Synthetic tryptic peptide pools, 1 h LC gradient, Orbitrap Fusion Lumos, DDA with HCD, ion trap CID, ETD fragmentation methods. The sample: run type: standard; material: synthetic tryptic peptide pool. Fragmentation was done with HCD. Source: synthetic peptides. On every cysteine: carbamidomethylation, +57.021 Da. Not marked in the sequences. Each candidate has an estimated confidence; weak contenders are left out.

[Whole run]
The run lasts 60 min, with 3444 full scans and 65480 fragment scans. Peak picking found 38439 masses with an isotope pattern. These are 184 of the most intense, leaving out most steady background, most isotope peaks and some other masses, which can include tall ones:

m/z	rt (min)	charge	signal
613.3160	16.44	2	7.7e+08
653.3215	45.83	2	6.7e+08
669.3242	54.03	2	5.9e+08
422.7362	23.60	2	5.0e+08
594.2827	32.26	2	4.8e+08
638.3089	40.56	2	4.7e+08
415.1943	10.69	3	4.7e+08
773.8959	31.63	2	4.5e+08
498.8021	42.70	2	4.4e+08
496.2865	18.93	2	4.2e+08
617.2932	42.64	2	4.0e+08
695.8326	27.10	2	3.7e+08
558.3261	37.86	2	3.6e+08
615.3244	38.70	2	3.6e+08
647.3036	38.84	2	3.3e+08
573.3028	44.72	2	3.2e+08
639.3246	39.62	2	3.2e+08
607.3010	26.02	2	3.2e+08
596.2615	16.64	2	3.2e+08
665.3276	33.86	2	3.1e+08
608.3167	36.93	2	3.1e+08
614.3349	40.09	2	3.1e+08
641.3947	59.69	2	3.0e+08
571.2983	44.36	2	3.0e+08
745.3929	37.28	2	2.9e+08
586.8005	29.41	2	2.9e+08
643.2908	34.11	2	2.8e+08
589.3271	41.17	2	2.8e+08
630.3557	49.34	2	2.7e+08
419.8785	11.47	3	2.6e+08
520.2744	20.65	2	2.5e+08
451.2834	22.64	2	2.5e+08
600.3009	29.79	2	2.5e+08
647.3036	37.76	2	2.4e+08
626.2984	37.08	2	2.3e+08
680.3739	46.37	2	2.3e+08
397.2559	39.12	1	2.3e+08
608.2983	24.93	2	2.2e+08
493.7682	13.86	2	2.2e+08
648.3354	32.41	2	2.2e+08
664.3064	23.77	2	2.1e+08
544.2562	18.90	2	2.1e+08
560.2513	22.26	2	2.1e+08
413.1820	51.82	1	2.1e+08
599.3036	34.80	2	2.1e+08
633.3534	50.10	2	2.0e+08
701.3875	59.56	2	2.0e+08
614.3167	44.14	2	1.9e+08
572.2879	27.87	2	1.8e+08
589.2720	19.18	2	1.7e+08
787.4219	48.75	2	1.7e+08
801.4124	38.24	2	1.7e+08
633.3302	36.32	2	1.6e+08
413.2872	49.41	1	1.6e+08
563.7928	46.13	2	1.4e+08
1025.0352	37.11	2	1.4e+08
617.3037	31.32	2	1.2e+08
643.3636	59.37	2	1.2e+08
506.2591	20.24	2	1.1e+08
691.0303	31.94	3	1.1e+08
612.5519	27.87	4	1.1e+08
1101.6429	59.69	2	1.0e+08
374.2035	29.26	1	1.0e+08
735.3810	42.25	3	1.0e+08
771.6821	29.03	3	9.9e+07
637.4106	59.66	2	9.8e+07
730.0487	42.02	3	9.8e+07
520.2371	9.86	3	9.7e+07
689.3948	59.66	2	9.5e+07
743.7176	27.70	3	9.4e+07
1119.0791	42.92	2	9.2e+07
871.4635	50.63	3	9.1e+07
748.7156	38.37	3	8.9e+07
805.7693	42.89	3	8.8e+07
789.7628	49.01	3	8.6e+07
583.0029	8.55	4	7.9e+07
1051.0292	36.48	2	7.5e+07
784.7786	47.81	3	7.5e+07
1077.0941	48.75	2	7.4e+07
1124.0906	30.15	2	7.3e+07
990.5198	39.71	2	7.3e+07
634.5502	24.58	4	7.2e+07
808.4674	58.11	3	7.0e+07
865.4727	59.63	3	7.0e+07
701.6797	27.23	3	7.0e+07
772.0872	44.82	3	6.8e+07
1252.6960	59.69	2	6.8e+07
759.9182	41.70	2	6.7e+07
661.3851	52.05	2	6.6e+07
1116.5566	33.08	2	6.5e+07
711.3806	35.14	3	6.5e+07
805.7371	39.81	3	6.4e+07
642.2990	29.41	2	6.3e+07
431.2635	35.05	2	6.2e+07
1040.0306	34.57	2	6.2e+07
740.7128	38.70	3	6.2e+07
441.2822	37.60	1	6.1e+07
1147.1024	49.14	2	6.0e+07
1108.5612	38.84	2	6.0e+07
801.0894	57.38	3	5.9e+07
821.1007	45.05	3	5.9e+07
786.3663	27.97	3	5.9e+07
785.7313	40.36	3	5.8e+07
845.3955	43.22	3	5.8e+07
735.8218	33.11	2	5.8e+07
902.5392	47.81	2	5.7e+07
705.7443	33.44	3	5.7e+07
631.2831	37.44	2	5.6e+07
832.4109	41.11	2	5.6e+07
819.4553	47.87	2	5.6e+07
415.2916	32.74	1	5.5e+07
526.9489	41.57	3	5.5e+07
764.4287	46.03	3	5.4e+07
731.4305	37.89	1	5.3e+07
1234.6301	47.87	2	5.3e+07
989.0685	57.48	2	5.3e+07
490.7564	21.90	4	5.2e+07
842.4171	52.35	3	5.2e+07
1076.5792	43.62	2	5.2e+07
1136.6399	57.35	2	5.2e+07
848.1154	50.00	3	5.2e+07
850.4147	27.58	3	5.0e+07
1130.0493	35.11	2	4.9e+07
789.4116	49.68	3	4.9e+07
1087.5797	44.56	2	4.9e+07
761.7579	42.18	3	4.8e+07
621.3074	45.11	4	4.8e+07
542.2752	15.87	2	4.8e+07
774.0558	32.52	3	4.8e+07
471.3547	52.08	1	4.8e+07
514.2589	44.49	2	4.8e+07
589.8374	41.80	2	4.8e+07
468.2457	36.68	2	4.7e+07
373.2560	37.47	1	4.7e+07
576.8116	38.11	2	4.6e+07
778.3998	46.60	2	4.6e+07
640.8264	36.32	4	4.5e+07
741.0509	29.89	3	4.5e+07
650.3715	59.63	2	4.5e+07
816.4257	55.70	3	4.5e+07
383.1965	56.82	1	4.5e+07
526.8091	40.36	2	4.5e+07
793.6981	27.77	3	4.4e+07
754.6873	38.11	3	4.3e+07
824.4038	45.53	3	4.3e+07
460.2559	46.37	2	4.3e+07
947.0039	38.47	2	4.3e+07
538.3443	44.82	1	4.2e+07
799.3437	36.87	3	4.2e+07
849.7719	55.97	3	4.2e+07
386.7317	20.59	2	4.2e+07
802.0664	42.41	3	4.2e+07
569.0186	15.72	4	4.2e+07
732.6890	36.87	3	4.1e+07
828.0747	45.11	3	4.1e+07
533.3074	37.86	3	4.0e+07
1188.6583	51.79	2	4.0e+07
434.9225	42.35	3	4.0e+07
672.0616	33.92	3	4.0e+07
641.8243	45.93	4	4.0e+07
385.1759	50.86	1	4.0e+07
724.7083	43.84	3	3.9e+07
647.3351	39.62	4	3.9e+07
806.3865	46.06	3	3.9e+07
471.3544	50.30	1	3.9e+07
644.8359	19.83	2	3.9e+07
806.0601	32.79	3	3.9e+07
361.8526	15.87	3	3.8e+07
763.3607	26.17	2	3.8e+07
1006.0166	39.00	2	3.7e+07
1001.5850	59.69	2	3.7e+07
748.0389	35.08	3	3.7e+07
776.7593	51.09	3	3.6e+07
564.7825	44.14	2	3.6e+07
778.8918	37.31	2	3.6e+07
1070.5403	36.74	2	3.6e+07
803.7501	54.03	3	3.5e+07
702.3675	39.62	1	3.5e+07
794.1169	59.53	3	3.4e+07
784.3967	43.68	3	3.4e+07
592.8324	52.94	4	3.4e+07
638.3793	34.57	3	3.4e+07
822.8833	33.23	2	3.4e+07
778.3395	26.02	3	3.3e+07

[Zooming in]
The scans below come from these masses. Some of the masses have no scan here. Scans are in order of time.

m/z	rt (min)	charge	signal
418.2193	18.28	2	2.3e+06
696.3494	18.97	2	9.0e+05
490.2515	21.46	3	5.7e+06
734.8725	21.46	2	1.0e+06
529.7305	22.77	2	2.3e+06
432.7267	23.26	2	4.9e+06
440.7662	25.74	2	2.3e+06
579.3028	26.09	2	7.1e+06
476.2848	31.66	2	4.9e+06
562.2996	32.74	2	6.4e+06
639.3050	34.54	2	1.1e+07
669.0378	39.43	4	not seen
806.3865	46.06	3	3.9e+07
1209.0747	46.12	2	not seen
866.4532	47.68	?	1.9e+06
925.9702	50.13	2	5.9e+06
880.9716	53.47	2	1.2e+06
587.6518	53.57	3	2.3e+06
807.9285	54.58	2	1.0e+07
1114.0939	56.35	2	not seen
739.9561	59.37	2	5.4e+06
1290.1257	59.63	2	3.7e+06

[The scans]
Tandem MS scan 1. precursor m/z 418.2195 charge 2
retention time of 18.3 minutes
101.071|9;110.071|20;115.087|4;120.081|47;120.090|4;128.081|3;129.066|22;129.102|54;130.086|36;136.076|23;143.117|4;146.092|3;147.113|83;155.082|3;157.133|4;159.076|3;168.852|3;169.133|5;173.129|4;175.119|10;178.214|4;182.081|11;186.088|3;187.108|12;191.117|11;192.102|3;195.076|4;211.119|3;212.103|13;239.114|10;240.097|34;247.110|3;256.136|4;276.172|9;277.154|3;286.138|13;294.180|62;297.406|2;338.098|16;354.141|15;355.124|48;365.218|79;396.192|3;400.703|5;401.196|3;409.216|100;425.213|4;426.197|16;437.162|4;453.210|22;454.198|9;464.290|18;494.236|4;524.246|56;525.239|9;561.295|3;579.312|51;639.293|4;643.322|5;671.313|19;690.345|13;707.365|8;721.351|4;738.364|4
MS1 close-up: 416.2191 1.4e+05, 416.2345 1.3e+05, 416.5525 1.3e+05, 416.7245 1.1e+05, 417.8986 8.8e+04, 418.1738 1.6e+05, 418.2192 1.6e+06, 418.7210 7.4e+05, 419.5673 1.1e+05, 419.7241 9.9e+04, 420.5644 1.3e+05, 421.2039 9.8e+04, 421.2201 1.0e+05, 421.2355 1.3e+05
Annotated peaks:
- y1, 147.11
- y2, 294.18
- y3, 365.22
- y4, 464.29
- y5, 579.31
- y6, 707.37
- y1-H2O, 129.10
- y1-NH3, 130.09
- y2-H2O, 276.17
- y2-NH3, 277.15
- y6-NH3, 690.35
- b2-H2O, 239.11
- b2-NH3, 240.10
- b3-H2O, 354.14
- b3-NH3, 355.12
- b4-H2O, 453.21
- b5-H2O, 524.25
- b6-H2O, 671.31
- a1, 101.07
- prec-H2O(2+), 409.22
- int(DVA), 286.14
- Imm-F, 120.08
Putative IDs: {"QQDVAFK": "almost certain"}

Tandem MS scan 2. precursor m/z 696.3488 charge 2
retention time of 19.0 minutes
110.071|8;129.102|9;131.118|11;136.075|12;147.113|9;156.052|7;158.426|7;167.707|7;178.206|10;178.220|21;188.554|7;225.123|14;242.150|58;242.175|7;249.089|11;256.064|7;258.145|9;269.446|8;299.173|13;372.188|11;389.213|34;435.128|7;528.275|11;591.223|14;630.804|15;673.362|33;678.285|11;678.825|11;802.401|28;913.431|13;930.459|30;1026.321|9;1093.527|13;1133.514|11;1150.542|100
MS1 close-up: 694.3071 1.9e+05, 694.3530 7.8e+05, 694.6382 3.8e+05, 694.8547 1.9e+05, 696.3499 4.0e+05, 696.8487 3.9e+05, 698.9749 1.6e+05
Annotated peaks:
- y1, 147.11
- y3, 389.21
- y6, 673.36
- y7, 802.40
- y8, 930.46
- y9, 1093.53
- y10, 1150.54
- b2, 242.15
- b3, 299.17
- y1-H2O, 129.10
- y2-NH3, 258.15
- y3-NH3, 372.19
- y8-NH3, 913.43
- y10-NH3, 1133.51
- y11-H2O(2+), 630.80
- b2-NH3, 225.12
- Imm-Y, 136.08
Putative IDs: {"LQGYQEGNINQK": "almost certain"}

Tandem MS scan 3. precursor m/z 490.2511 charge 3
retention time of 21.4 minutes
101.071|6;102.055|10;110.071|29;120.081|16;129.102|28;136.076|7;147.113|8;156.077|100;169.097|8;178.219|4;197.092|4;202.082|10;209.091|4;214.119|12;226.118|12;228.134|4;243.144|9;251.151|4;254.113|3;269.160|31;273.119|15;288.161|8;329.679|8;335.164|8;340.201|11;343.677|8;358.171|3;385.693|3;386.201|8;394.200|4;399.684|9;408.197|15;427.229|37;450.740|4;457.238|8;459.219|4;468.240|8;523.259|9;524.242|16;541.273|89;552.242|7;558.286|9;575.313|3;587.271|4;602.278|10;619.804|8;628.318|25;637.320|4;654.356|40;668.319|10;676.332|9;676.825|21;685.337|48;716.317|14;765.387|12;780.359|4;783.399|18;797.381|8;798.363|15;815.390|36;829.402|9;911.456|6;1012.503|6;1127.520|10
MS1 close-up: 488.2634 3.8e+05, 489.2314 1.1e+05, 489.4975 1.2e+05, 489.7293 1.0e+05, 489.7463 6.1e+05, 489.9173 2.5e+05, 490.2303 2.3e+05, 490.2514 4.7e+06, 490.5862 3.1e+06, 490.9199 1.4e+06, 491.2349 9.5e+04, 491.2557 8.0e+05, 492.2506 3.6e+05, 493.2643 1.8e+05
Annotated peaks:
- y1, 156.08
- y2, 269.16
- y3, 340.20
- y4, 427.23
- y5, 541.27
- y6, 654.36
- y7, 783.40
- y8, 911.46
- y9, 1012.50
- y11(2+), 628.32
- y12(2+), 685.34
- b2, 214.12
- b4, 457.24
- b5, 558.29
- b6(2+), 343.68
- b7, 815.39
- b7(2+), 408.20
- y2-H2O, 251.15
- y5-H2O, 523.26
- y5-NH3, 524.24
- y7-H2O, 765.39
- y11-NH3(2+), 619.80
- y12-H2O(2+), 676.33
- y12-NH3(2+), 676.83
- b2-NH3, 197.09
- b6-NH3(2+), 335.16
- b7-H2O, 797.38
- b7-NH3, 798.36
- b7-NH3(2+), 399.68
- int(NS), 202.08
- int(LN), 228.13
- int(NK), 243.14
- int(NSA), 273.12
- int(NKD), 358.17
- int(LNSA), 386.20
- int(NKDT), 459.22
- Imm-Q, 101.07
- Imm-E, 102.06
- Imm-H, 110.07
Putative IDs: {"VNKDTQELNSALH": "almost certain"}

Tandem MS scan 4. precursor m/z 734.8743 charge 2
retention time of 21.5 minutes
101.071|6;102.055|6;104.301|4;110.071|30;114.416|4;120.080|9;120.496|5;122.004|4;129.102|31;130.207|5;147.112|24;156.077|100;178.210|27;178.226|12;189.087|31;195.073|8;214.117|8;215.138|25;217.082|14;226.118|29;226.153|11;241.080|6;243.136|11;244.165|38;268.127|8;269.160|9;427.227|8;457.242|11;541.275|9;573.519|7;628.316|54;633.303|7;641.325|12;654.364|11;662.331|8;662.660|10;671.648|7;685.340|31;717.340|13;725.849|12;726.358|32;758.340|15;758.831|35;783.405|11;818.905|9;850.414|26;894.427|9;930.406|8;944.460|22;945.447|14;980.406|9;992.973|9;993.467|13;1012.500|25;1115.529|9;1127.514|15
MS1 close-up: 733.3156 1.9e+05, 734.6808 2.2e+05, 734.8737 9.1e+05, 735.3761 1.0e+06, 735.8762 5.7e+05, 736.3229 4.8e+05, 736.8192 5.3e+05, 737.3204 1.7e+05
Same neutral mass as scan 3, at another charge and at about the same time. The peaks in common include scan 3's y2, y4, y5, y6, y7, y9, y11(2+) and y12(2+).
Annotated peaks:
- y1, 156.08
- y2, 269.16
- y4, 427.23
- y5, 541.28
- y6, 654.36
- y7, 783.41
- y9, 1012.50
- y10, 1127.51
- y11(2+), 628.32
- y12(2+), 685.34
- b2, 214.12
- b4, 457.24
- y8-NH3, 894.43
- prec-H2O(2+), 725.85
- prec-NH3(2+), 726.36
- int(DT-CO), 189.09
- int(EL-CO), 215.14
- int(DT), 217.08
- int(EL), 243.14
- Imm-Q, 101.07
- Imm-E, 102.06
- Imm-H, 110.07
Putative IDs: {"VNKDTQELNSALH": "almost certain"}

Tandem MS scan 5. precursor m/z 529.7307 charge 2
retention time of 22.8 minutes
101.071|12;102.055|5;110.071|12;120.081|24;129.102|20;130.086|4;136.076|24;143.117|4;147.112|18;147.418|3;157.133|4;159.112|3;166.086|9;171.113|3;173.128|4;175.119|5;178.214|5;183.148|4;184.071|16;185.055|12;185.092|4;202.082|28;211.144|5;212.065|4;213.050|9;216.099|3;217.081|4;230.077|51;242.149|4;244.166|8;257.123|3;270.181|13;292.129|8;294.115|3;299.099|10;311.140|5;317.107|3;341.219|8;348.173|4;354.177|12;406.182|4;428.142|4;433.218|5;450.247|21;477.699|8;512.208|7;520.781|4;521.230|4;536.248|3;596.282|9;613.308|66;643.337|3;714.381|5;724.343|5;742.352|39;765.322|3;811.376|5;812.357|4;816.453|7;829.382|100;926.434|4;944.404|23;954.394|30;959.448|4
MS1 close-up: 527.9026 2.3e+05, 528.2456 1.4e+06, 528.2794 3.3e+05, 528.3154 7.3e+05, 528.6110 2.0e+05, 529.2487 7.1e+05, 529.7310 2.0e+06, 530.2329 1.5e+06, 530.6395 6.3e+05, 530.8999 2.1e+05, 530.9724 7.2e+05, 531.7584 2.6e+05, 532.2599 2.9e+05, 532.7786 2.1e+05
Annotated peaks:
- y1, 166.09
- y3, 450.25
- y4, 613.31
- y5, 742.35
- y6, 829.38
- y7, 944.40
- b2, 230.08
- b3, 317.11
- b6, 765.32
- y3-NH3, 433.22
- y4-NH3, 596.28
- y5-H2O, 724.34
- y6-H2O, 811.38
- y6-NH3, 812.36
- b2-H2O, 212.07
- b2-NH3, 213.05
- b3-H2O, 299.10
- b4-H2O, 428.14
- a2, 202.08
- int(SE), 217.08
- int(SEYR), 536.25
- Imm-Q, 101.07
- Imm-E, 102.06
- Imm-F, 120.08
- Imm-Y, 136.08
Putative IDs: {"NDSEYRQF": "almost certain"}

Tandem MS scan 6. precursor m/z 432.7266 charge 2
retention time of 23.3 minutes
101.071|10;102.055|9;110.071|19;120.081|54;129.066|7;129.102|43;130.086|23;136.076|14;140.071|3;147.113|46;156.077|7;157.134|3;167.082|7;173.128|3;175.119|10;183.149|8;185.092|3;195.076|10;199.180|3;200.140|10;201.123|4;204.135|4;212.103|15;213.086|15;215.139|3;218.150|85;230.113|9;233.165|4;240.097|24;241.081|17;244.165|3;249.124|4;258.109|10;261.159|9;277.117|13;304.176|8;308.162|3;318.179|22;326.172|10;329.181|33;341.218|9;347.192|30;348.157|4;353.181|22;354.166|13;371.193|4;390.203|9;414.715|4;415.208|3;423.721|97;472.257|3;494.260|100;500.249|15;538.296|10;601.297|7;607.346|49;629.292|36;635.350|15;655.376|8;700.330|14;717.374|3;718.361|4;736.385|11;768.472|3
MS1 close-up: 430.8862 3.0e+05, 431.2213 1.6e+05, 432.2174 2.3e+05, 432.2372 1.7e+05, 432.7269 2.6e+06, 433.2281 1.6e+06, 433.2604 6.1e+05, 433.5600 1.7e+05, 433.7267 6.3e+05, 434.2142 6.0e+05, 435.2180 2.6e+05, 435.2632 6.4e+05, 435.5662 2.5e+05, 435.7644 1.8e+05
Annotated peaks:
- y1, 147.11
- y2, 218.15
- y3, 347.19
- y4, 494.26
- y5, 607.35
- y5(2+), 304.18
- y6, 736.39
- b2, 258.11
- b3, 371.19
- y1-H2O, 129.10
- y1-NH3, 130.09
- y2-H2O, 200.14
- y2-NH3, 201.12
- y3-H2O, 329.18
- b2-H2O, 240.10
- b2-NH3, 241.08
- b3-H2O, 353.18
- b3-NH3, 354.17
- b4-H2O, 500.25
- b5-H2O, 629.29
- b6-H2O, 700.33
- a1, 101.07
- a2, 230.11
- prec-H2O(2+), 423.72
- int(IF-CO), 233.17
- int(FE-CO), 249.12
- int(IF), 261.16
- int(FE), 277.12
- int(FEA), 348.16
- int(EIF), 390.20
- Imm-E, 102.06
- Imm-F, 120.08
Putative IDs: {"QEIFEAK": "almost certain"}

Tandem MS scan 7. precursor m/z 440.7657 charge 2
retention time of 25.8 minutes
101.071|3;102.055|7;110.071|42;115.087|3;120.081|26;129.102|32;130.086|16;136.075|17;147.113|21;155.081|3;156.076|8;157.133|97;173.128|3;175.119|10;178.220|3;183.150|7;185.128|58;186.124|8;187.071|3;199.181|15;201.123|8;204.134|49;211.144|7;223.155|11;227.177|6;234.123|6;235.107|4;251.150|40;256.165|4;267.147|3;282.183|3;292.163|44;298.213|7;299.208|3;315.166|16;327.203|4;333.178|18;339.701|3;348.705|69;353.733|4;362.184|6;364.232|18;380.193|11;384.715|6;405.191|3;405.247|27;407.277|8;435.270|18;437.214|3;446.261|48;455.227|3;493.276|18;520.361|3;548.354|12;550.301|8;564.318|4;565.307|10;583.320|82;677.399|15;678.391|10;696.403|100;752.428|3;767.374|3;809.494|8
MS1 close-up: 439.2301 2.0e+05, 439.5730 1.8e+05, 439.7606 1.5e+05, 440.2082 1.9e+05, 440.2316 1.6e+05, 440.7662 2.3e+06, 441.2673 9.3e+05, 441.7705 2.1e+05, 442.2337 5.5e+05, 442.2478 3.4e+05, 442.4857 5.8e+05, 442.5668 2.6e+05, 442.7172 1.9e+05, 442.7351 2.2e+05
Annotated peaks:
- y1, 147.11
- y2, 204.13
- y3, 333.18
- y4, 446.26
- y5, 583.32
- y5(2+), 292.16
- y6, 696.40
- y6(2+), 348.71
- y7, 809.49
- y7(2+), 405.25
- b2, 185.13
- b3, 298.21
- b4, 435.27
- b5, 548.35
- b6, 677.40
- y1-H2O, 129.10
- y1-NH3, 130.09
- y2-H2O, 186.12
- y3-H2O, 315.17
- y5-H2O, 565.31
- y6-H2O, 678.39
- y6-H2O(2+), 339.70
- a2, 157.13
- a4, 407.28
- a5, 520.36
- int(EG), 187.07
- int(LL-CO), 199.18
- int(LH-CO), 223.16
- int(LL), 227.18
- int(LH), 251.15
- int(HLE-H2O), 362.18
- int(LLH), 364.23
- int(HLE), 380.19
- int(HLEG), 437.21
- int(LHLE), 493.28
- Imm-E, 102.06
- Imm-H, 110.07
Putative IDs: {"ALLHLEGK": "almost certain"}

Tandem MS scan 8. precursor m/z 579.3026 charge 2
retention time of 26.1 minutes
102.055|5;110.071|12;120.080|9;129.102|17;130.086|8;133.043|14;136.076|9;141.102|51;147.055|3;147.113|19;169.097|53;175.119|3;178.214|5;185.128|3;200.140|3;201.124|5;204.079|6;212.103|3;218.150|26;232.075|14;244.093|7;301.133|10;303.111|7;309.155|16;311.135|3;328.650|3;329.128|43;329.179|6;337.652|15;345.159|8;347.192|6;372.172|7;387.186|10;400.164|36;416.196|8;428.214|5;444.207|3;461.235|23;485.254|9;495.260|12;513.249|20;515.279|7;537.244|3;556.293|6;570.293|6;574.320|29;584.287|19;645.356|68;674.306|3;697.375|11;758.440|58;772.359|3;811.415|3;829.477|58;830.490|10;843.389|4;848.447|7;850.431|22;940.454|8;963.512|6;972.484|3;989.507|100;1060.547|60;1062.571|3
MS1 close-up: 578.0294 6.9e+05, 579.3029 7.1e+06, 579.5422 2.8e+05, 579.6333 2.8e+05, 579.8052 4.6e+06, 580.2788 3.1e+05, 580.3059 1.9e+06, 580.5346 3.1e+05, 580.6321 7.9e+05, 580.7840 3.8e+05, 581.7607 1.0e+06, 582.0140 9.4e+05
Annotated peaks:
- y1, 147.11
- y2, 218.15
- y3, 347.19
- y4, 461.24
- y5, 574.32
- y6, 645.36
- y7, 758.44
- y8, 829.48
- y9, 989.51
- y9(2+), 495.26
- y10, 1060.55
- b2, 169.10
- b3, 329.13
- b4, 400.16
- b5, 513.25
- b6, 584.29
- b7, 697.38
- b8, 811.42
- b9, 940.45
- y1-H2O, 129.10
- y1-NH3, 130.09
- y2-H2O, 200.14
- y2-NH3, 201.12
- y3-H2O, 329.18
- y4-NH3, 444.21
- y9-NH3, 972.48
- a2, 141.10
- a3, 301.13
- a4, 372.17
- a5, 485.25
- a6, 556.29
- prec-H2O(2+), 570.29
- int(AL), 185.13
- int(AC-CO), 204.08
- int(AC), 232.08
- int(NE), 244.09
- int(ACA), 303.11
- int(CAL), 345.16
- int(ACAL), 416.20
- int(ALNE), 428.21
- Imm-E, 102.06
- Imm-C(cam), 133.04
- y8 iso1, 830.49
Putative IDs: {"PACALALNEAK": "almost certain"}

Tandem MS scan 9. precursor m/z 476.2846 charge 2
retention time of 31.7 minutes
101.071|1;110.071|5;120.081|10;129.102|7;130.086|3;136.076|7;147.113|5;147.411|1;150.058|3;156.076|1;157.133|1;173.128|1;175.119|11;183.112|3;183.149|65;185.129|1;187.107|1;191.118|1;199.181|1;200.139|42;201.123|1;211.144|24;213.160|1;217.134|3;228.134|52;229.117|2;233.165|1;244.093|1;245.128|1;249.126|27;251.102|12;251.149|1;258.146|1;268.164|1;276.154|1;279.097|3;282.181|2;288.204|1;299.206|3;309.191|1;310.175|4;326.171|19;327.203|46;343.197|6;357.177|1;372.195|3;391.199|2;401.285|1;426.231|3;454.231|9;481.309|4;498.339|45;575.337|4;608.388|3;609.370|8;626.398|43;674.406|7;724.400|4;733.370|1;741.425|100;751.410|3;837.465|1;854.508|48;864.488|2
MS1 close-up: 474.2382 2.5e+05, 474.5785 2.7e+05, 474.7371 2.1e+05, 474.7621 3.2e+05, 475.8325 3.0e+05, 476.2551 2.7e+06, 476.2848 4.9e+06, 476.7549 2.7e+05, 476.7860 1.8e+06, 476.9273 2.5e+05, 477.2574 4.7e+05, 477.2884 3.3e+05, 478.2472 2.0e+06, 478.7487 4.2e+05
Annotated peaks:
- y1, 175.12
- y2, 288.20
- y3, 401.29
- y4, 498.34
- y5, 626.40
- y6, 741.43
- y7, 854.51
- b2, 211.14
- b3, 326.17
- b4, 454.23
- y4-NH3, 481.31
- y5-NH3, 609.37
- y6-NH3, 724.40
- a2, 183.15
- a4, 426.23
- int(LD-CO), 201.12
- int(LD), 229.12
- int(DQ), 244.09
- int(LDQ), 357.18
- Imm-Q, 101.07
Putative IDs: {"PLDQPLLR": "almost certain"}

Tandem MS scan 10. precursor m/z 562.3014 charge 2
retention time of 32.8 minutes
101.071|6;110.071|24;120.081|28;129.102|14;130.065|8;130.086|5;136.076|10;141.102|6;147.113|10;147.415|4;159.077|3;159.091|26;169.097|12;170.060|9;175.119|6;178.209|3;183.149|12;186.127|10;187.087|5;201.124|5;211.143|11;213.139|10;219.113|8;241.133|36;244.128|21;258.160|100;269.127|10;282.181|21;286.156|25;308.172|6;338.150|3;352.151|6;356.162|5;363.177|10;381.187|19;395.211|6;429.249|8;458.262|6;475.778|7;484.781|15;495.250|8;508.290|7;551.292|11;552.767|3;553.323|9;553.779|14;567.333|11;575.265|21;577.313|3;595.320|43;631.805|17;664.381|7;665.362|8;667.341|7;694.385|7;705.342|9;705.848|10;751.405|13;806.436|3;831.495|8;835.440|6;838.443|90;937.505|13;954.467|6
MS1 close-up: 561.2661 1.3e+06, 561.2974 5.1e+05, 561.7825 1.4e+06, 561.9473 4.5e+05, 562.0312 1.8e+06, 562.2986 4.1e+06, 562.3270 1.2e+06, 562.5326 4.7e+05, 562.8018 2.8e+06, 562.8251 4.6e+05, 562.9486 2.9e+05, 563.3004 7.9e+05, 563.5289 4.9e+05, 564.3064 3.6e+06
Annotated peaks:
- y3, 244.13
- y4, 381.19
- y6, 551.29
- y7, 664.38
- y8, 751.41
- y9, 838.44
- y10, 937.51
- b2, 286.16
- y4-H2O, 363.18
- a2, 258.16
- prec-NH3(2+), 553.78
- int(PA-CO), 141.10
- int(PA), 169.10
- int(SL), 201.12
- int(AVH), 308.17
- Imm-H, 110.07
- Imm-W, 159.09
Putative IDs: {"WVSSLAVHPAG": "almost certain"}

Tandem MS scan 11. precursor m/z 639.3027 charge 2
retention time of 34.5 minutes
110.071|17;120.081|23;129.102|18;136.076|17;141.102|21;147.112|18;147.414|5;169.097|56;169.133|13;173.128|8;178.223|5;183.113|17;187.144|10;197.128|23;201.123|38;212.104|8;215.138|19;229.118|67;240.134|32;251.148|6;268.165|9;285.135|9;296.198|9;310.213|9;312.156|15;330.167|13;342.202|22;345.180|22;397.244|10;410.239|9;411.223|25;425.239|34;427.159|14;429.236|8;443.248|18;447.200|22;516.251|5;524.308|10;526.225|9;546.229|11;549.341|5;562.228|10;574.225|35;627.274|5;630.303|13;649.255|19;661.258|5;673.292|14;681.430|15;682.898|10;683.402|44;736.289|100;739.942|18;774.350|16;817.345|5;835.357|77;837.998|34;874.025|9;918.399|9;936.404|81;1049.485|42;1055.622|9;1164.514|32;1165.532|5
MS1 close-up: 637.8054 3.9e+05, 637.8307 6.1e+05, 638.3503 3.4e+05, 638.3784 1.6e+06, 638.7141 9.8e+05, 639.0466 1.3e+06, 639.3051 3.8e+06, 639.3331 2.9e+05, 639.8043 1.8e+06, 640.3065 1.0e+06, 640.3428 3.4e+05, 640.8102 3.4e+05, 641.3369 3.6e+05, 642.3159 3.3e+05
Annotated peaks:
- y4, 447.20
- y5, 562.23
- y6, 649.26
- y7, 736.29
- y8, 835.36
- y9, 936.40
- y10, 1049.49
- y11, 1164.51
- b2, 229.12
- b3, 342.20
- b4, 443.25
- y8-H2O, 817.35
- y9-H2O, 918.40
- b4-H2O, 425.24
- b5-H2O, 524.31
- a2, 201.12
- prec-H2O(2+), 630.30
- int(LT-CO), 187.14
- int(LT-H2O), 197.13
- int(LT), 215.14
- int(HF), 285.14
- int(DLT-H2O), 312.16
- int(DLT), 330.17
- int(SSDH), 427.16
- int(DLTV), 429.24
- Imm-H, 110.07
- Imm-F, 120.08
- y11 iso1, 1165.53
Putative IDs: {"IDLTVSSDHFSG": "almost certain"}

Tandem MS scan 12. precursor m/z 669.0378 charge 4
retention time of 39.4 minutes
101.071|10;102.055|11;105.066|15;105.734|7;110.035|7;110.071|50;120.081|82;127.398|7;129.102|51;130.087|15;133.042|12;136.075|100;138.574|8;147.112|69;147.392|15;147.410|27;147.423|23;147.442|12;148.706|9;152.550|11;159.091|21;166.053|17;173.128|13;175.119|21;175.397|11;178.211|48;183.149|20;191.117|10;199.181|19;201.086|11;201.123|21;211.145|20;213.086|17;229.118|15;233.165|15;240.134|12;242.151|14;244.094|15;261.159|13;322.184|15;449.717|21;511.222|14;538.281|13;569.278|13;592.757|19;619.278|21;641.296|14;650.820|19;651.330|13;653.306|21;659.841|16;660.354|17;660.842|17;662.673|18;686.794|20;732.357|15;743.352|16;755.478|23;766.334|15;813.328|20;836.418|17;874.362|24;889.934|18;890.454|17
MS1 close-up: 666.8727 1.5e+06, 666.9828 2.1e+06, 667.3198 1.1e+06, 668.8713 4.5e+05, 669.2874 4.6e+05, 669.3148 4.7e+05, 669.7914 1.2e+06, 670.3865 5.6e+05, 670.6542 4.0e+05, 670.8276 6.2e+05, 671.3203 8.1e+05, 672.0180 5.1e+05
Annotated peaks:
- y1, 175.12
- y2, 322.18
- y4, 619.28
- y5, 732.36
- y7(2+), 511.22
- y8(2+), 592.76
- y10(2+), 686.79
- y14(2+), 874.36
- b6, 813.33
- Imm-E, 102.06
- Imm-H, 110.07
- Imm-F, 120.08
- Imm-C(cam), 133.04
- Imm-Y, 136.08
- Imm-W, 159.09
Putative IDs: {"SCLEHWLSSSNTSYCELCHFR": "highly likely"}

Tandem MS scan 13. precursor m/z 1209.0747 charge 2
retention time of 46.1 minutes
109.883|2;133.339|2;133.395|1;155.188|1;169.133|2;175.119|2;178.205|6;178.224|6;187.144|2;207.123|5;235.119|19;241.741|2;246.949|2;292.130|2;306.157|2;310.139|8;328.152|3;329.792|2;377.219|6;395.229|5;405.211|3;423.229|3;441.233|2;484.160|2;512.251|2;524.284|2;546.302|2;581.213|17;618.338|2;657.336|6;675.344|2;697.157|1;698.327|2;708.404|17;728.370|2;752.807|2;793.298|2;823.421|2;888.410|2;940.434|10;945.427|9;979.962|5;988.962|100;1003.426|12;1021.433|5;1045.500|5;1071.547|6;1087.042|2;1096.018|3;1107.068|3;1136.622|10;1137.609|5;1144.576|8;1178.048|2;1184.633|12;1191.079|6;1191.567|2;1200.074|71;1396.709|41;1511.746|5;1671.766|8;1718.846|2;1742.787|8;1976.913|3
Annotated peaks:
- y1, 175.12
- y3, 423.23
- y4, 524.28
- y6, 708.40
- y7, 823.42
- y9, 1071.55
- y10, 1184.63
- y12, 1396.71
- y13, 1511.75
- y14, 1671.77
- y15, 1742.79
- y16(2+), 940.43
- y17, 1976.91
- y17(2+), 988.96
- y18(2+), 1045.50
- y19(2+), 1096.02
- b3, 328.15
- b4, 441.23
- b6, 675.34
- b9, 1021.43
- y17-H2O(2+), 979.96
- b3-H2O, 310.14
- b6-H2O, 657.34
- b7-H2O, 728.37
- b8-H2O, 888.41
- b9-H2O, 1003.43
- prec-H2O(2+), 1200.07
- int(PH-CO), 207.12
- int(PH), 235.12
- int(PHA), 306.16
- int(HACD), 484.16
- int(PTIPH), 546.30
- int(PHACD), 581.21
Putative IDs: {"EPTIPHACDPDLTFDAITTFR": "almost certain"}

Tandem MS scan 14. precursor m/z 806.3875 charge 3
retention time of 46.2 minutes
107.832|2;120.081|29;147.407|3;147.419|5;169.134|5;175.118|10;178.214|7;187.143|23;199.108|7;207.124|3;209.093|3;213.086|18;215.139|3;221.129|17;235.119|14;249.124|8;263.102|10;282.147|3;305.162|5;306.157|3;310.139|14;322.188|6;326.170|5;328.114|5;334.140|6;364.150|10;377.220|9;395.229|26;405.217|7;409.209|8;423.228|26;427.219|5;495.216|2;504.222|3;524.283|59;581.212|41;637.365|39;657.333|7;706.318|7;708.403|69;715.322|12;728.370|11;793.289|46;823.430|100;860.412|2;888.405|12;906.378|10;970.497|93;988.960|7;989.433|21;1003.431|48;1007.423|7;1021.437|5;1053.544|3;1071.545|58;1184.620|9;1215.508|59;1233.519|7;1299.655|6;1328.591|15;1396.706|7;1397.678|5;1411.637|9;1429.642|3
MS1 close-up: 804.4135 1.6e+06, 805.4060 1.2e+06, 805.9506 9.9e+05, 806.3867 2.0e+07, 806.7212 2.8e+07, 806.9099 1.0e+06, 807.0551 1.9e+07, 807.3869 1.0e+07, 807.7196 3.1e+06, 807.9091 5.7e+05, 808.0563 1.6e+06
The same neutral mass as scan 13, in a different charge state and at about the same time. The peaks in common include scan 13's y1, y4, y6, y7, y9, y10, y12 and y17(2+).
Annotated peaks:
- y1, 175.12
- y2, 322.19
- y4, 524.28
- y5, 637.37
- y6, 708.40
- y7, 823.43
- y8, 970.50
- y9, 1071.55
- y10, 1184.62
- y11, 1299.66
- y12, 1396.71
- y17(2+), 988.96
- b9, 1021.44
- b11, 1233.52
- y2-NH3, 305.16
- y3-H2O, 405.22
- y9-H2O, 1053.54
- b2-H2O, 209.09
- b3-H2O, 310.14
- b6-H2O, 657.33
- b7-H2O, 728.37
- b8-H2O, 888.41
- b9-H2O, 1003.43
- b11-H2O, 1215.51
- b12-H2O, 1328.59
- b13-H2O, 1429.64
- b13-H2O(2+), 715.32
- a2, 199.11
- int(TI-CO), 187.14
- int(PH-CO), 207.12
- int(DP), 213.09
- int(TI), 215.14
- int(TF-CO), 221.13
- int(PH), 235.12
- int(TF), 249.12
- int(FD), 263.10
- int(PHA), 306.16
- int(PDL), 326.17
- int(DPD), 328.11
- int(FDA), 334.14
- int(TFD), 364.15
- int(PDLT), 427.22
- int(PHACD), 581.21
- Imm-F, 120.08
Putative IDs: {"EPTIPHACDPDLTFDAITTFR": "almost certain"}

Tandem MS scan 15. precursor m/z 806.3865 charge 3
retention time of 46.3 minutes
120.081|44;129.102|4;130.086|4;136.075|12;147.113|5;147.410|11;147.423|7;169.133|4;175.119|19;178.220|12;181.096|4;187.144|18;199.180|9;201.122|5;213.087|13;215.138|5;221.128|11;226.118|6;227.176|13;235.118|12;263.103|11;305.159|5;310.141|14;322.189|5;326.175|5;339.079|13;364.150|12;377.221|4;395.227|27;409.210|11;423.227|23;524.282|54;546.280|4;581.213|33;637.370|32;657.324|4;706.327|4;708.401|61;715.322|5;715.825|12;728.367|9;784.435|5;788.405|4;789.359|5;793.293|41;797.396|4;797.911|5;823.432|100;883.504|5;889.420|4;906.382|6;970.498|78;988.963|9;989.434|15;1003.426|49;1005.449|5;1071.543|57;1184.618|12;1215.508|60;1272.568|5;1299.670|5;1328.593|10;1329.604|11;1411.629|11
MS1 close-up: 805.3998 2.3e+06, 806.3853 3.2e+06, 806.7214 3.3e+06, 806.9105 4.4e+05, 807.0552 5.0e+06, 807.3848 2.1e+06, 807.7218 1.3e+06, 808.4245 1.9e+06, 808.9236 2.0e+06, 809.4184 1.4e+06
Same neutral mass as scan 13, at another charge and at about the same time. Recurring here: that scan's y1, y3, y4, y6, y7, y9, y10 and y17(2+).
Annotated peaks:
- y1, 175.12
- y2, 322.19
- y3, 423.23
- y4, 524.28
- y5, 637.37
- y6, 708.40
- y7, 823.43
- y8, 970.50
- y9, 1071.54
- y10, 1184.62
- y11, 1299.67
- y17(2+), 988.96
- y2-NH3, 305.16
- b3-H2O, 310.14
- b6-H2O, 657.32
- b7-H2O, 728.37
- b9-H2O, 1003.43
- b11-H2O, 1215.51
- b12-H2O, 1328.59
- b13-H2O(2+), 715.32
- int(TI-CO), 187.14
- int(DP), 213.09
- int(TI), 215.14
- int(PH), 235.12
- int(FD), 263.10
- int(PDL), 326.18
- int(TFD), 364.15
- int(PHACD), 581.21
- Imm-F, 120.08
- b12-H2O iso1, 1329.60
Putative IDs: {"EPTIPHACDPDLTFDAITTFR": "almost certain"}

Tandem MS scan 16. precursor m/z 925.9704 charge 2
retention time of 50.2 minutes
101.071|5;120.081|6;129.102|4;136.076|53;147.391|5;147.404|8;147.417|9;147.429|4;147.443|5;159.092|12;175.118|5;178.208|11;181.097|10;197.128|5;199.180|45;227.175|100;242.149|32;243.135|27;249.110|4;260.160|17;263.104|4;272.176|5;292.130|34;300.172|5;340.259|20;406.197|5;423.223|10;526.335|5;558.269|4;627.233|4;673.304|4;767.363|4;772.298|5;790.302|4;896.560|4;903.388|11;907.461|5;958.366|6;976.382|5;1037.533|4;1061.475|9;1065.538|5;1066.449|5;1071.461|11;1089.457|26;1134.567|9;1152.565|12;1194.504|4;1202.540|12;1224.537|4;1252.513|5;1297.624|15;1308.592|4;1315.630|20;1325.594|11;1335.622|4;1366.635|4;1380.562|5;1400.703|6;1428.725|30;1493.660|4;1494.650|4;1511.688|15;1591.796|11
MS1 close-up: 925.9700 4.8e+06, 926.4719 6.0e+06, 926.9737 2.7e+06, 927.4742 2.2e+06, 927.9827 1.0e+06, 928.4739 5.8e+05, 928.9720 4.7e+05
Annotated peaks:
- y2, 260.16
- y3, 423.22
- y10, 1224.54
- y11, 1325.59
- y12, 1511.69
- b2, 227.18
- b3, 340.26
- b4, 526.34
- b9, 1065.54
- b10, 1152.57
- b11, 1315.63
- b12, 1428.73
- b13, 1591.80
- y2-H2O, 242.15
- y2-NH3, 243.14
- y3-NH3, 406.20
- y11-NH3, 1308.59
- y12-H2O, 1493.66
- y12-NH3, 1494.65
- b10-H2O, 1134.57
- b11-H2O, 1297.62
- a2, 199.18
- a9, 1037.53
- a12, 1400.70
- int(IW-CO), 272.18
- int(YQ), 292.13
- int(IW), 300.17
- Imm-Q, 101.07
- Imm-Y, 136.08
- Imm-W, 159.09
Putative IDs: {"ILIWTEDGHSYIYQL": "almost certain"}

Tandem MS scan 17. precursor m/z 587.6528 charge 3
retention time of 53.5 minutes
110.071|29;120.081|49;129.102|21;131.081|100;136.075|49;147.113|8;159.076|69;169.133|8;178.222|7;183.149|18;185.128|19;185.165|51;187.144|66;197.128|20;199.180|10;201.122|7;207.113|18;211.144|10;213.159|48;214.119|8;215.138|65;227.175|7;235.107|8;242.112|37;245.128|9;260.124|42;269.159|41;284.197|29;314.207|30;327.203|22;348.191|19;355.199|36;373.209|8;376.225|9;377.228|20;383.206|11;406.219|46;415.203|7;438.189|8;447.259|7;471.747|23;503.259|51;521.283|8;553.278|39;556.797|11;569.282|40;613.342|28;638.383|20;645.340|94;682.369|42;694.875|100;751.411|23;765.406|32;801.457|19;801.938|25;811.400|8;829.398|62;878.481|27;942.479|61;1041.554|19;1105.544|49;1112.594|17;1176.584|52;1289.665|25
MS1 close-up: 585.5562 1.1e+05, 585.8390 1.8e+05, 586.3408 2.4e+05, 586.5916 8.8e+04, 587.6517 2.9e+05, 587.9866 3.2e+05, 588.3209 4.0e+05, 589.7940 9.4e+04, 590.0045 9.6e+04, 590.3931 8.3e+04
Annotated peaks:
- y2, 269.16
- y3, 406.22
- y4, 569.28
- y5, 682.37
- y6, 829.40
- y6(2+), 415.20
- y7, 942.48
- y7(2+), 471.75
- y8, 1105.54
- y8(2+), 553.28
- y9, 1176.58
- y10, 1289.67
- y10(2+), 645.34
- y11(2+), 694.88
- y12(2+), 751.41
- y13(2+), 801.94
- b2, 159.08
- b3, 260.12
- b4, 373.21
- y6-CH4SO, 765.41
- y6-CH4SO(2+), 383.21
- y7-CH4SO, 878.48
- y8-CH4SO, 1041.55
- y8-CH4SO(2+), 521.28
- y9-CH4SO, 1112.59
- y10-CH4SO(2+), 613.34
- b3-H2O, 242.11
- b4-H2O, 355.20
- b7-H2O, 638.38
- b8-H2O, 801.46
- a2, 131.08
- int(LA), 185.13
- int(LV-CO), 185.17
- int(TL-CO), 187.14
- int(TL-H2O), 197.13
- int(AY-CO), 207.11
- int(LV), 213.16
- int(TL), 215.14
- int(AY), 235.11
- int(VLA), 284.20
- int(TLV), 314.21
- int(LAY), 348.19
- int(YHH), 438.19
- int(VLAY), 447.26
- Imm-H, 110.07
- Imm-Y, 136.08
Putative IDs: {"SATLVLAYLM[Oxidation]LYHHL": "almost certain"}

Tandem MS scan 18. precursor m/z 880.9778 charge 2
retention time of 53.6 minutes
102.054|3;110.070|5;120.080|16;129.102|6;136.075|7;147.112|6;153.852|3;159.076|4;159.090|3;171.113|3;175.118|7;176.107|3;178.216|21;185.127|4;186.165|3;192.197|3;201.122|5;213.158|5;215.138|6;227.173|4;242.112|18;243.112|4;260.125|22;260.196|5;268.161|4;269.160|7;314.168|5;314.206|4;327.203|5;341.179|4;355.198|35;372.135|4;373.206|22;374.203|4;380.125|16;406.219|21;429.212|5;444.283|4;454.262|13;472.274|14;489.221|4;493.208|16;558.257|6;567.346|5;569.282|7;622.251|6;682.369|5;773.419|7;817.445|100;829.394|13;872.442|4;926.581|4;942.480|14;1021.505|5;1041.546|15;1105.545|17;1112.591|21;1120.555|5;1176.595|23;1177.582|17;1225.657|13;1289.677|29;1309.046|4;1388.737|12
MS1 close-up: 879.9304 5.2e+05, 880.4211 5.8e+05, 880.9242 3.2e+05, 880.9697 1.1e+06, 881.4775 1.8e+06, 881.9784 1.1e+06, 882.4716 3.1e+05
The same neutral mass as scan 17, in a different charge state and at about the same time. Recurring here: that scan's y3, y4, y5, y6, y7, y8, y9 and y10.
Annotated peaks:
- y2, 269.16
- y3, 406.22
- y4, 569.28
- y5, 682.37
- y6, 829.39
- y7, 942.48
- y8, 1105.55
- y9, 1176.60
- y10, 1289.68
- y11, 1388.74
- b2, 159.08
- b3, 260.13
- b4, 373.21
- b5, 472.27
- y8-CH4SO, 1041.55
- y9-CH4SO, 1112.59
- y10-CH4SO, 1225.66
- b3-H2O, 242.11
- b4-H2O, 355.20
- b5-H2O, 454.26
- b6-H2O, 567.35
- a5, 444.28
- prec-NH3(2+), 872.44
- int(LA), 185.13
- int(LV), 213.16
- int(TL), 215.14
- int(TLV), 314.21
- Imm-H, 110.07
- Imm-Y, 136.08
- b3-H2O iso1, 243.11
- b4 iso1, 374.20
- y9 iso1, 1177.58
Putative IDs: {"SATLVLAYLM[Oxidation]LYHHL": "almost certain"}

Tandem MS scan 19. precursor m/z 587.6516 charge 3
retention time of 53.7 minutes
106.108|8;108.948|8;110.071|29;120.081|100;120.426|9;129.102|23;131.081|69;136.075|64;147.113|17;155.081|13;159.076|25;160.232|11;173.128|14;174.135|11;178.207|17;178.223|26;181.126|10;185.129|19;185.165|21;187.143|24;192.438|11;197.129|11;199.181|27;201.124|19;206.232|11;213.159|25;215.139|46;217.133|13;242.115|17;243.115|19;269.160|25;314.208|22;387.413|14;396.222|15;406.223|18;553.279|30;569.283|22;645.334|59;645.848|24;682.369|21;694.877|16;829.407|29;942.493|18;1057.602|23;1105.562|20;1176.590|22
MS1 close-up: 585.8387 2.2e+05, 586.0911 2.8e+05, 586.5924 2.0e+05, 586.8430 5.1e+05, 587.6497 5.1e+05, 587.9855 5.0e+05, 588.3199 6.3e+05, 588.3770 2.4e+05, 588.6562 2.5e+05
Same precursor as scan 17 and at about the same time. Recurring here: that scan's y5, y6, y7, y8, y8(2+), y9, y10(2+) and y11(2+).
Annotated peaks:
- y2, 269.16
- y3, 406.22
- y4, 569.28
- y5, 682.37
- y6, 829.41
- y7, 942.49
- y8, 1105.56
- y8(2+), 553.28
- y9, 1176.59
- y10(2+), 645.33
- y11(2+), 694.88
- b2, 159.08
- b3-H2O, 242.12
- a2, 131.08
- int(LA), 185.13
- int(LV-CO), 185.17
- int(TL-CO), 187.14
- int(TL-H2O), 197.13
- int(LV), 213.16
- int(TL), 215.14
- int(TLV), 314.21
- Imm-H, 110.07
- Imm-Y, 136.08
Putative IDs: {"SATLVLAYLM[Oxidation]LYHHL": "almost certain"}

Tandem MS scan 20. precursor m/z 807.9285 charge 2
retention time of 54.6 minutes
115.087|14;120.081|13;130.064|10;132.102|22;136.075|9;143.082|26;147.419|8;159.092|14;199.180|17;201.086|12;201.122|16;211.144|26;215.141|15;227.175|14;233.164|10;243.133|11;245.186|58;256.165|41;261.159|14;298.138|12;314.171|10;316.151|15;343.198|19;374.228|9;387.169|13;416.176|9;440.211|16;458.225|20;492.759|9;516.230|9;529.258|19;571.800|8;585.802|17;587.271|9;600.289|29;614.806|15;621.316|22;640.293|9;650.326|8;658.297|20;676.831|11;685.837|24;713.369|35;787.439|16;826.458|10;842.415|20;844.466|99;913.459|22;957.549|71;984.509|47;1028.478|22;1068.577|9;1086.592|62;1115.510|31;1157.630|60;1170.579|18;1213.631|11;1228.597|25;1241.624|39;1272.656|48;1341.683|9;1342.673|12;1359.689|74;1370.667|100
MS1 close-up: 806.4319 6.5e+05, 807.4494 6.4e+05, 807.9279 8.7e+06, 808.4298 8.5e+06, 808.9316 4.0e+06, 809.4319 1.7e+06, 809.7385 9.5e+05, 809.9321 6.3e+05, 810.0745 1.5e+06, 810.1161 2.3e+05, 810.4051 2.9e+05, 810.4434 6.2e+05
Annotated peaks:
- y1, 132.10
- y2, 245.19
- y3, 374.23
- y6, 787.44
- y7, 844.47
- y8, 957.55
- y9, 1086.59
- y10, 1157.63
- y11, 1272.66
- y12, 1359.69
- b2, 143.08
- b3, 256.17
- b4, 343.20
- b5, 458.23
- b6, 529.26
- b7, 658.30
- b10, 984.51
- b10(2+), 492.76
- b11, 1170.58
- b11(2+), 585.80
- b12, 1241.62
- b12(2+), 621.32
- b13, 1370.67
- b13(2+), 685.84
- y2-H2O, 227.18
- y7-H2O, 826.46
- y9-H2O, 1068.58
- y12-H2O, 1341.68
- y12-NH3, 1342.67
- b5-H2O, 440.21
- b7-H2O, 640.29
- b13-H2O(2+), 676.83
- a2, 115.09
- a12, 1213.63
- int(AE), 201.09
- int(LS), 201.12
- int(EL-CO), 215.14
- int(EL), 243.13
- int(LSD-H2O), 298.14
- int(AEL), 314.17
- int(LSD), 316.15
- int(WAE), 387.17
- Imm-W, 159.09
Putative IDs: {"AALSDAELGRWAELL": "almost certain"}

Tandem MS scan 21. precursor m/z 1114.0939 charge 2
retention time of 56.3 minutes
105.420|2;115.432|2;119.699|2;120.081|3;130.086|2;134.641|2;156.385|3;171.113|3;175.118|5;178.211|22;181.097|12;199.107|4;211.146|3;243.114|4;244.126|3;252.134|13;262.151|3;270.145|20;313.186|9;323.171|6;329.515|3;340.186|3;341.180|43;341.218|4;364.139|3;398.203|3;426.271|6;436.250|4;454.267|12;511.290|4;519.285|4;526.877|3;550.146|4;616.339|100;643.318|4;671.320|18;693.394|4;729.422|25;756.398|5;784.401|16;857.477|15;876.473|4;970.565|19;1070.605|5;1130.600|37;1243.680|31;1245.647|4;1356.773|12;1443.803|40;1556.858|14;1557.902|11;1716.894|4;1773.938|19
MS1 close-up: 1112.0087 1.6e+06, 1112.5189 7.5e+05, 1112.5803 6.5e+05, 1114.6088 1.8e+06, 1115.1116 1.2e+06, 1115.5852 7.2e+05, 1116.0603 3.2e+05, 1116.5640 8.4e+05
Annotated peaks:
- y1, 175.12
- y2, 262.15
- y5, 519.29
- y6, 616.34
- y7, 729.42
- y8, 857.48
- y9, 970.57
- y10, 1130.60
- y11, 1243.68
- y12, 1356.77
- y13, 1443.80
- y14, 1556.86
- y15, 1716.89
- y16, 1773.94
- b2, 199.11
- b3, 270.15
- b4, 341.18
- b5, 454.27
- b6, 511.29
- b7, 671.32
- b8, 784.40
- b2-H2O, 181.10
- b3-H2O, 252.13
- b4-H2O, 323.17
- b5-H2O, 436.25
- a2, 171.11
- a4, 313.19
- a5, 426.27
- a7, 643.32
- a8, 756.40
- int(LP), 211.15
- int(TAA), 244.13
Putative IDs: {"PTAALGCISLLCLQLPGSLSR": "highly likely"}

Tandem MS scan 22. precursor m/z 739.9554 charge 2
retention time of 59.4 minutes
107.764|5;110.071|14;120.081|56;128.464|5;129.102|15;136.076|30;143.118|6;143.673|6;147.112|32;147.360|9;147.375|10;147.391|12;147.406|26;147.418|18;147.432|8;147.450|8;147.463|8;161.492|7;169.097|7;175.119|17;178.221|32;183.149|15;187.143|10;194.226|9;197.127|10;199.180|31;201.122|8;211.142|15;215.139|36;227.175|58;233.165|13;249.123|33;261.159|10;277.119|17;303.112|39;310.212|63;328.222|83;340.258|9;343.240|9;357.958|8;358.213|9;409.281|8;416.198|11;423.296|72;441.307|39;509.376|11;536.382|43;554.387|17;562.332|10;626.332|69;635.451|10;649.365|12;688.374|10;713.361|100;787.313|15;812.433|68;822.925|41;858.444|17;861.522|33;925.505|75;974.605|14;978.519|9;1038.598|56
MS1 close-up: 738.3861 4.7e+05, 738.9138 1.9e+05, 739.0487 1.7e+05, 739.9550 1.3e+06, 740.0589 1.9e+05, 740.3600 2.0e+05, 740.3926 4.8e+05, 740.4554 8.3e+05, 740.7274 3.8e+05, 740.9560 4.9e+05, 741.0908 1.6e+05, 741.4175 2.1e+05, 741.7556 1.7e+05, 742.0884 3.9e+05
Annotated peaks:
- y2, 303.11
- y3, 416.20
- y5, 626.33
- y6, 713.36
- y7, 812.43
- y8, 925.51
- y9, 1038.60
- b2, 227.18
- b3, 328.22
- b4, 441.31
- b5, 554.39
- y5-CH4SO, 562.33
- y6-CH4SO, 649.37
- y8-CH4SO, 861.52
- y9-CH4SO, 974.61
- b3-H2O, 310.21
- b4-H2O, 423.30
- b5-H2O, 536.38
- a2, 199.18
- int(PI-CO), 183.15
- int(LT-CO), 187.14
- int(LT-H2O), 197.13
- int(PI), 211.14
- int(LT), 215.14
- int(ILL), 340.26
- Imm-H, 110.07
Putative IDs: {"LLTILLVSPILM[Oxidation]H": "almost certain"}

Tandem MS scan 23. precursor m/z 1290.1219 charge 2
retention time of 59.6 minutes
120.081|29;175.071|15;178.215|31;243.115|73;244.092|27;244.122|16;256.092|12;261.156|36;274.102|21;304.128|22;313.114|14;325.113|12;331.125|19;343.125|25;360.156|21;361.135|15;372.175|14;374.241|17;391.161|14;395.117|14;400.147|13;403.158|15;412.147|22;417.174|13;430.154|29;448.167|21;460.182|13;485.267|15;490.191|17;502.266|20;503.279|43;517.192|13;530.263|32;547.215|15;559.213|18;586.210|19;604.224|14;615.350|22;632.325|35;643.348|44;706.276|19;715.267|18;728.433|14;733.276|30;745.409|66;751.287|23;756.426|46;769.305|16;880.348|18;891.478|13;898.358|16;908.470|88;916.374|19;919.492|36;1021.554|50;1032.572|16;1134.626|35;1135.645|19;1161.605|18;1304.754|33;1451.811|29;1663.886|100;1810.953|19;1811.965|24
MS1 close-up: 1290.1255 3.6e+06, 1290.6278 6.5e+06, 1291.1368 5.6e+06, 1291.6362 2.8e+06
Annotated peaks:
- y2, 261.16
- y3, 374.24
- y4, 503.28
- y5, 632.33
- y6, 745.41
- y7, 908.47
- y8, 1021.55
- y9, 1134.63
- y11, 1304.75
- y12, 1451.81
- y14, 1663.89
- y15, 1810.95
- b3, 274.10
- b4, 361.14
- b5, 448.17
- b8, 769.31
- b9, 916.37
- y4-H2O, 485.27
- b3-H2O, 256.09
- b4-H2O, 343.13
- b5-H2O, 430.15
- b6-H2O, 517.19
- b7-H2O, 604.22
- b8-H2O, 751.29
- b9-H2O, 898.36
- int(SS), 175.07
- int(FPD), 360.16
- int(LEE), 372.18
- int(PDFG), 417.17
- int(PDFGL), 530.26
- int(PDFGLL), 643.35
- Imm-F, 120.08
- y9 iso1, 1135.65
- y15 iso1, 1811.97
Putative IDs: {"ADSSSSSFFPDFGLLLYLEELNK": "highly likely"}

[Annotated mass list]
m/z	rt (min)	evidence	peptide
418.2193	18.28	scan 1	QQDVAFK
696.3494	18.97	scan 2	LQGYQEGNINQK
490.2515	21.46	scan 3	VNKDTQELNSALH
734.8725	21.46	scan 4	VNKDTQELNSALH
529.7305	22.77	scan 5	NDSEYRQF
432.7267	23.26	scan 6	QEIFEAK
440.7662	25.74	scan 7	ALLHLEGK
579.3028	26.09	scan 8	PACALALNEAK
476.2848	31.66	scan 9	PLDQPLLR
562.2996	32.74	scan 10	WVSSLAVHPAG
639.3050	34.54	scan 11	IDLTVSSDHFSG
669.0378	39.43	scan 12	SCLEHWLSSSNTSYCELCHFR
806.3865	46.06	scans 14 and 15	EPTIPHACDPDLTFDAITTFR
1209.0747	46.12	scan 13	EPTIPHACDPDLTFDAITTFR
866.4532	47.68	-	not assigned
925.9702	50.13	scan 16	ILIWTEDGHSYIYQL
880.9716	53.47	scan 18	SATLVLAYLM[Oxidation]LYHHL
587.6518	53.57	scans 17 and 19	SATLVLAYLM[Oxidation]LYHHL
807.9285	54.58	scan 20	AALSDAELGRWAELL
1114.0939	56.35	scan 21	PTAALGCISLLCLQLPGSLSR
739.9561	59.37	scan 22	LLTILLVSPILM[Oxidation]H
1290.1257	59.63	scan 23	ADSSSSSFFPDFGLLLYLEELNK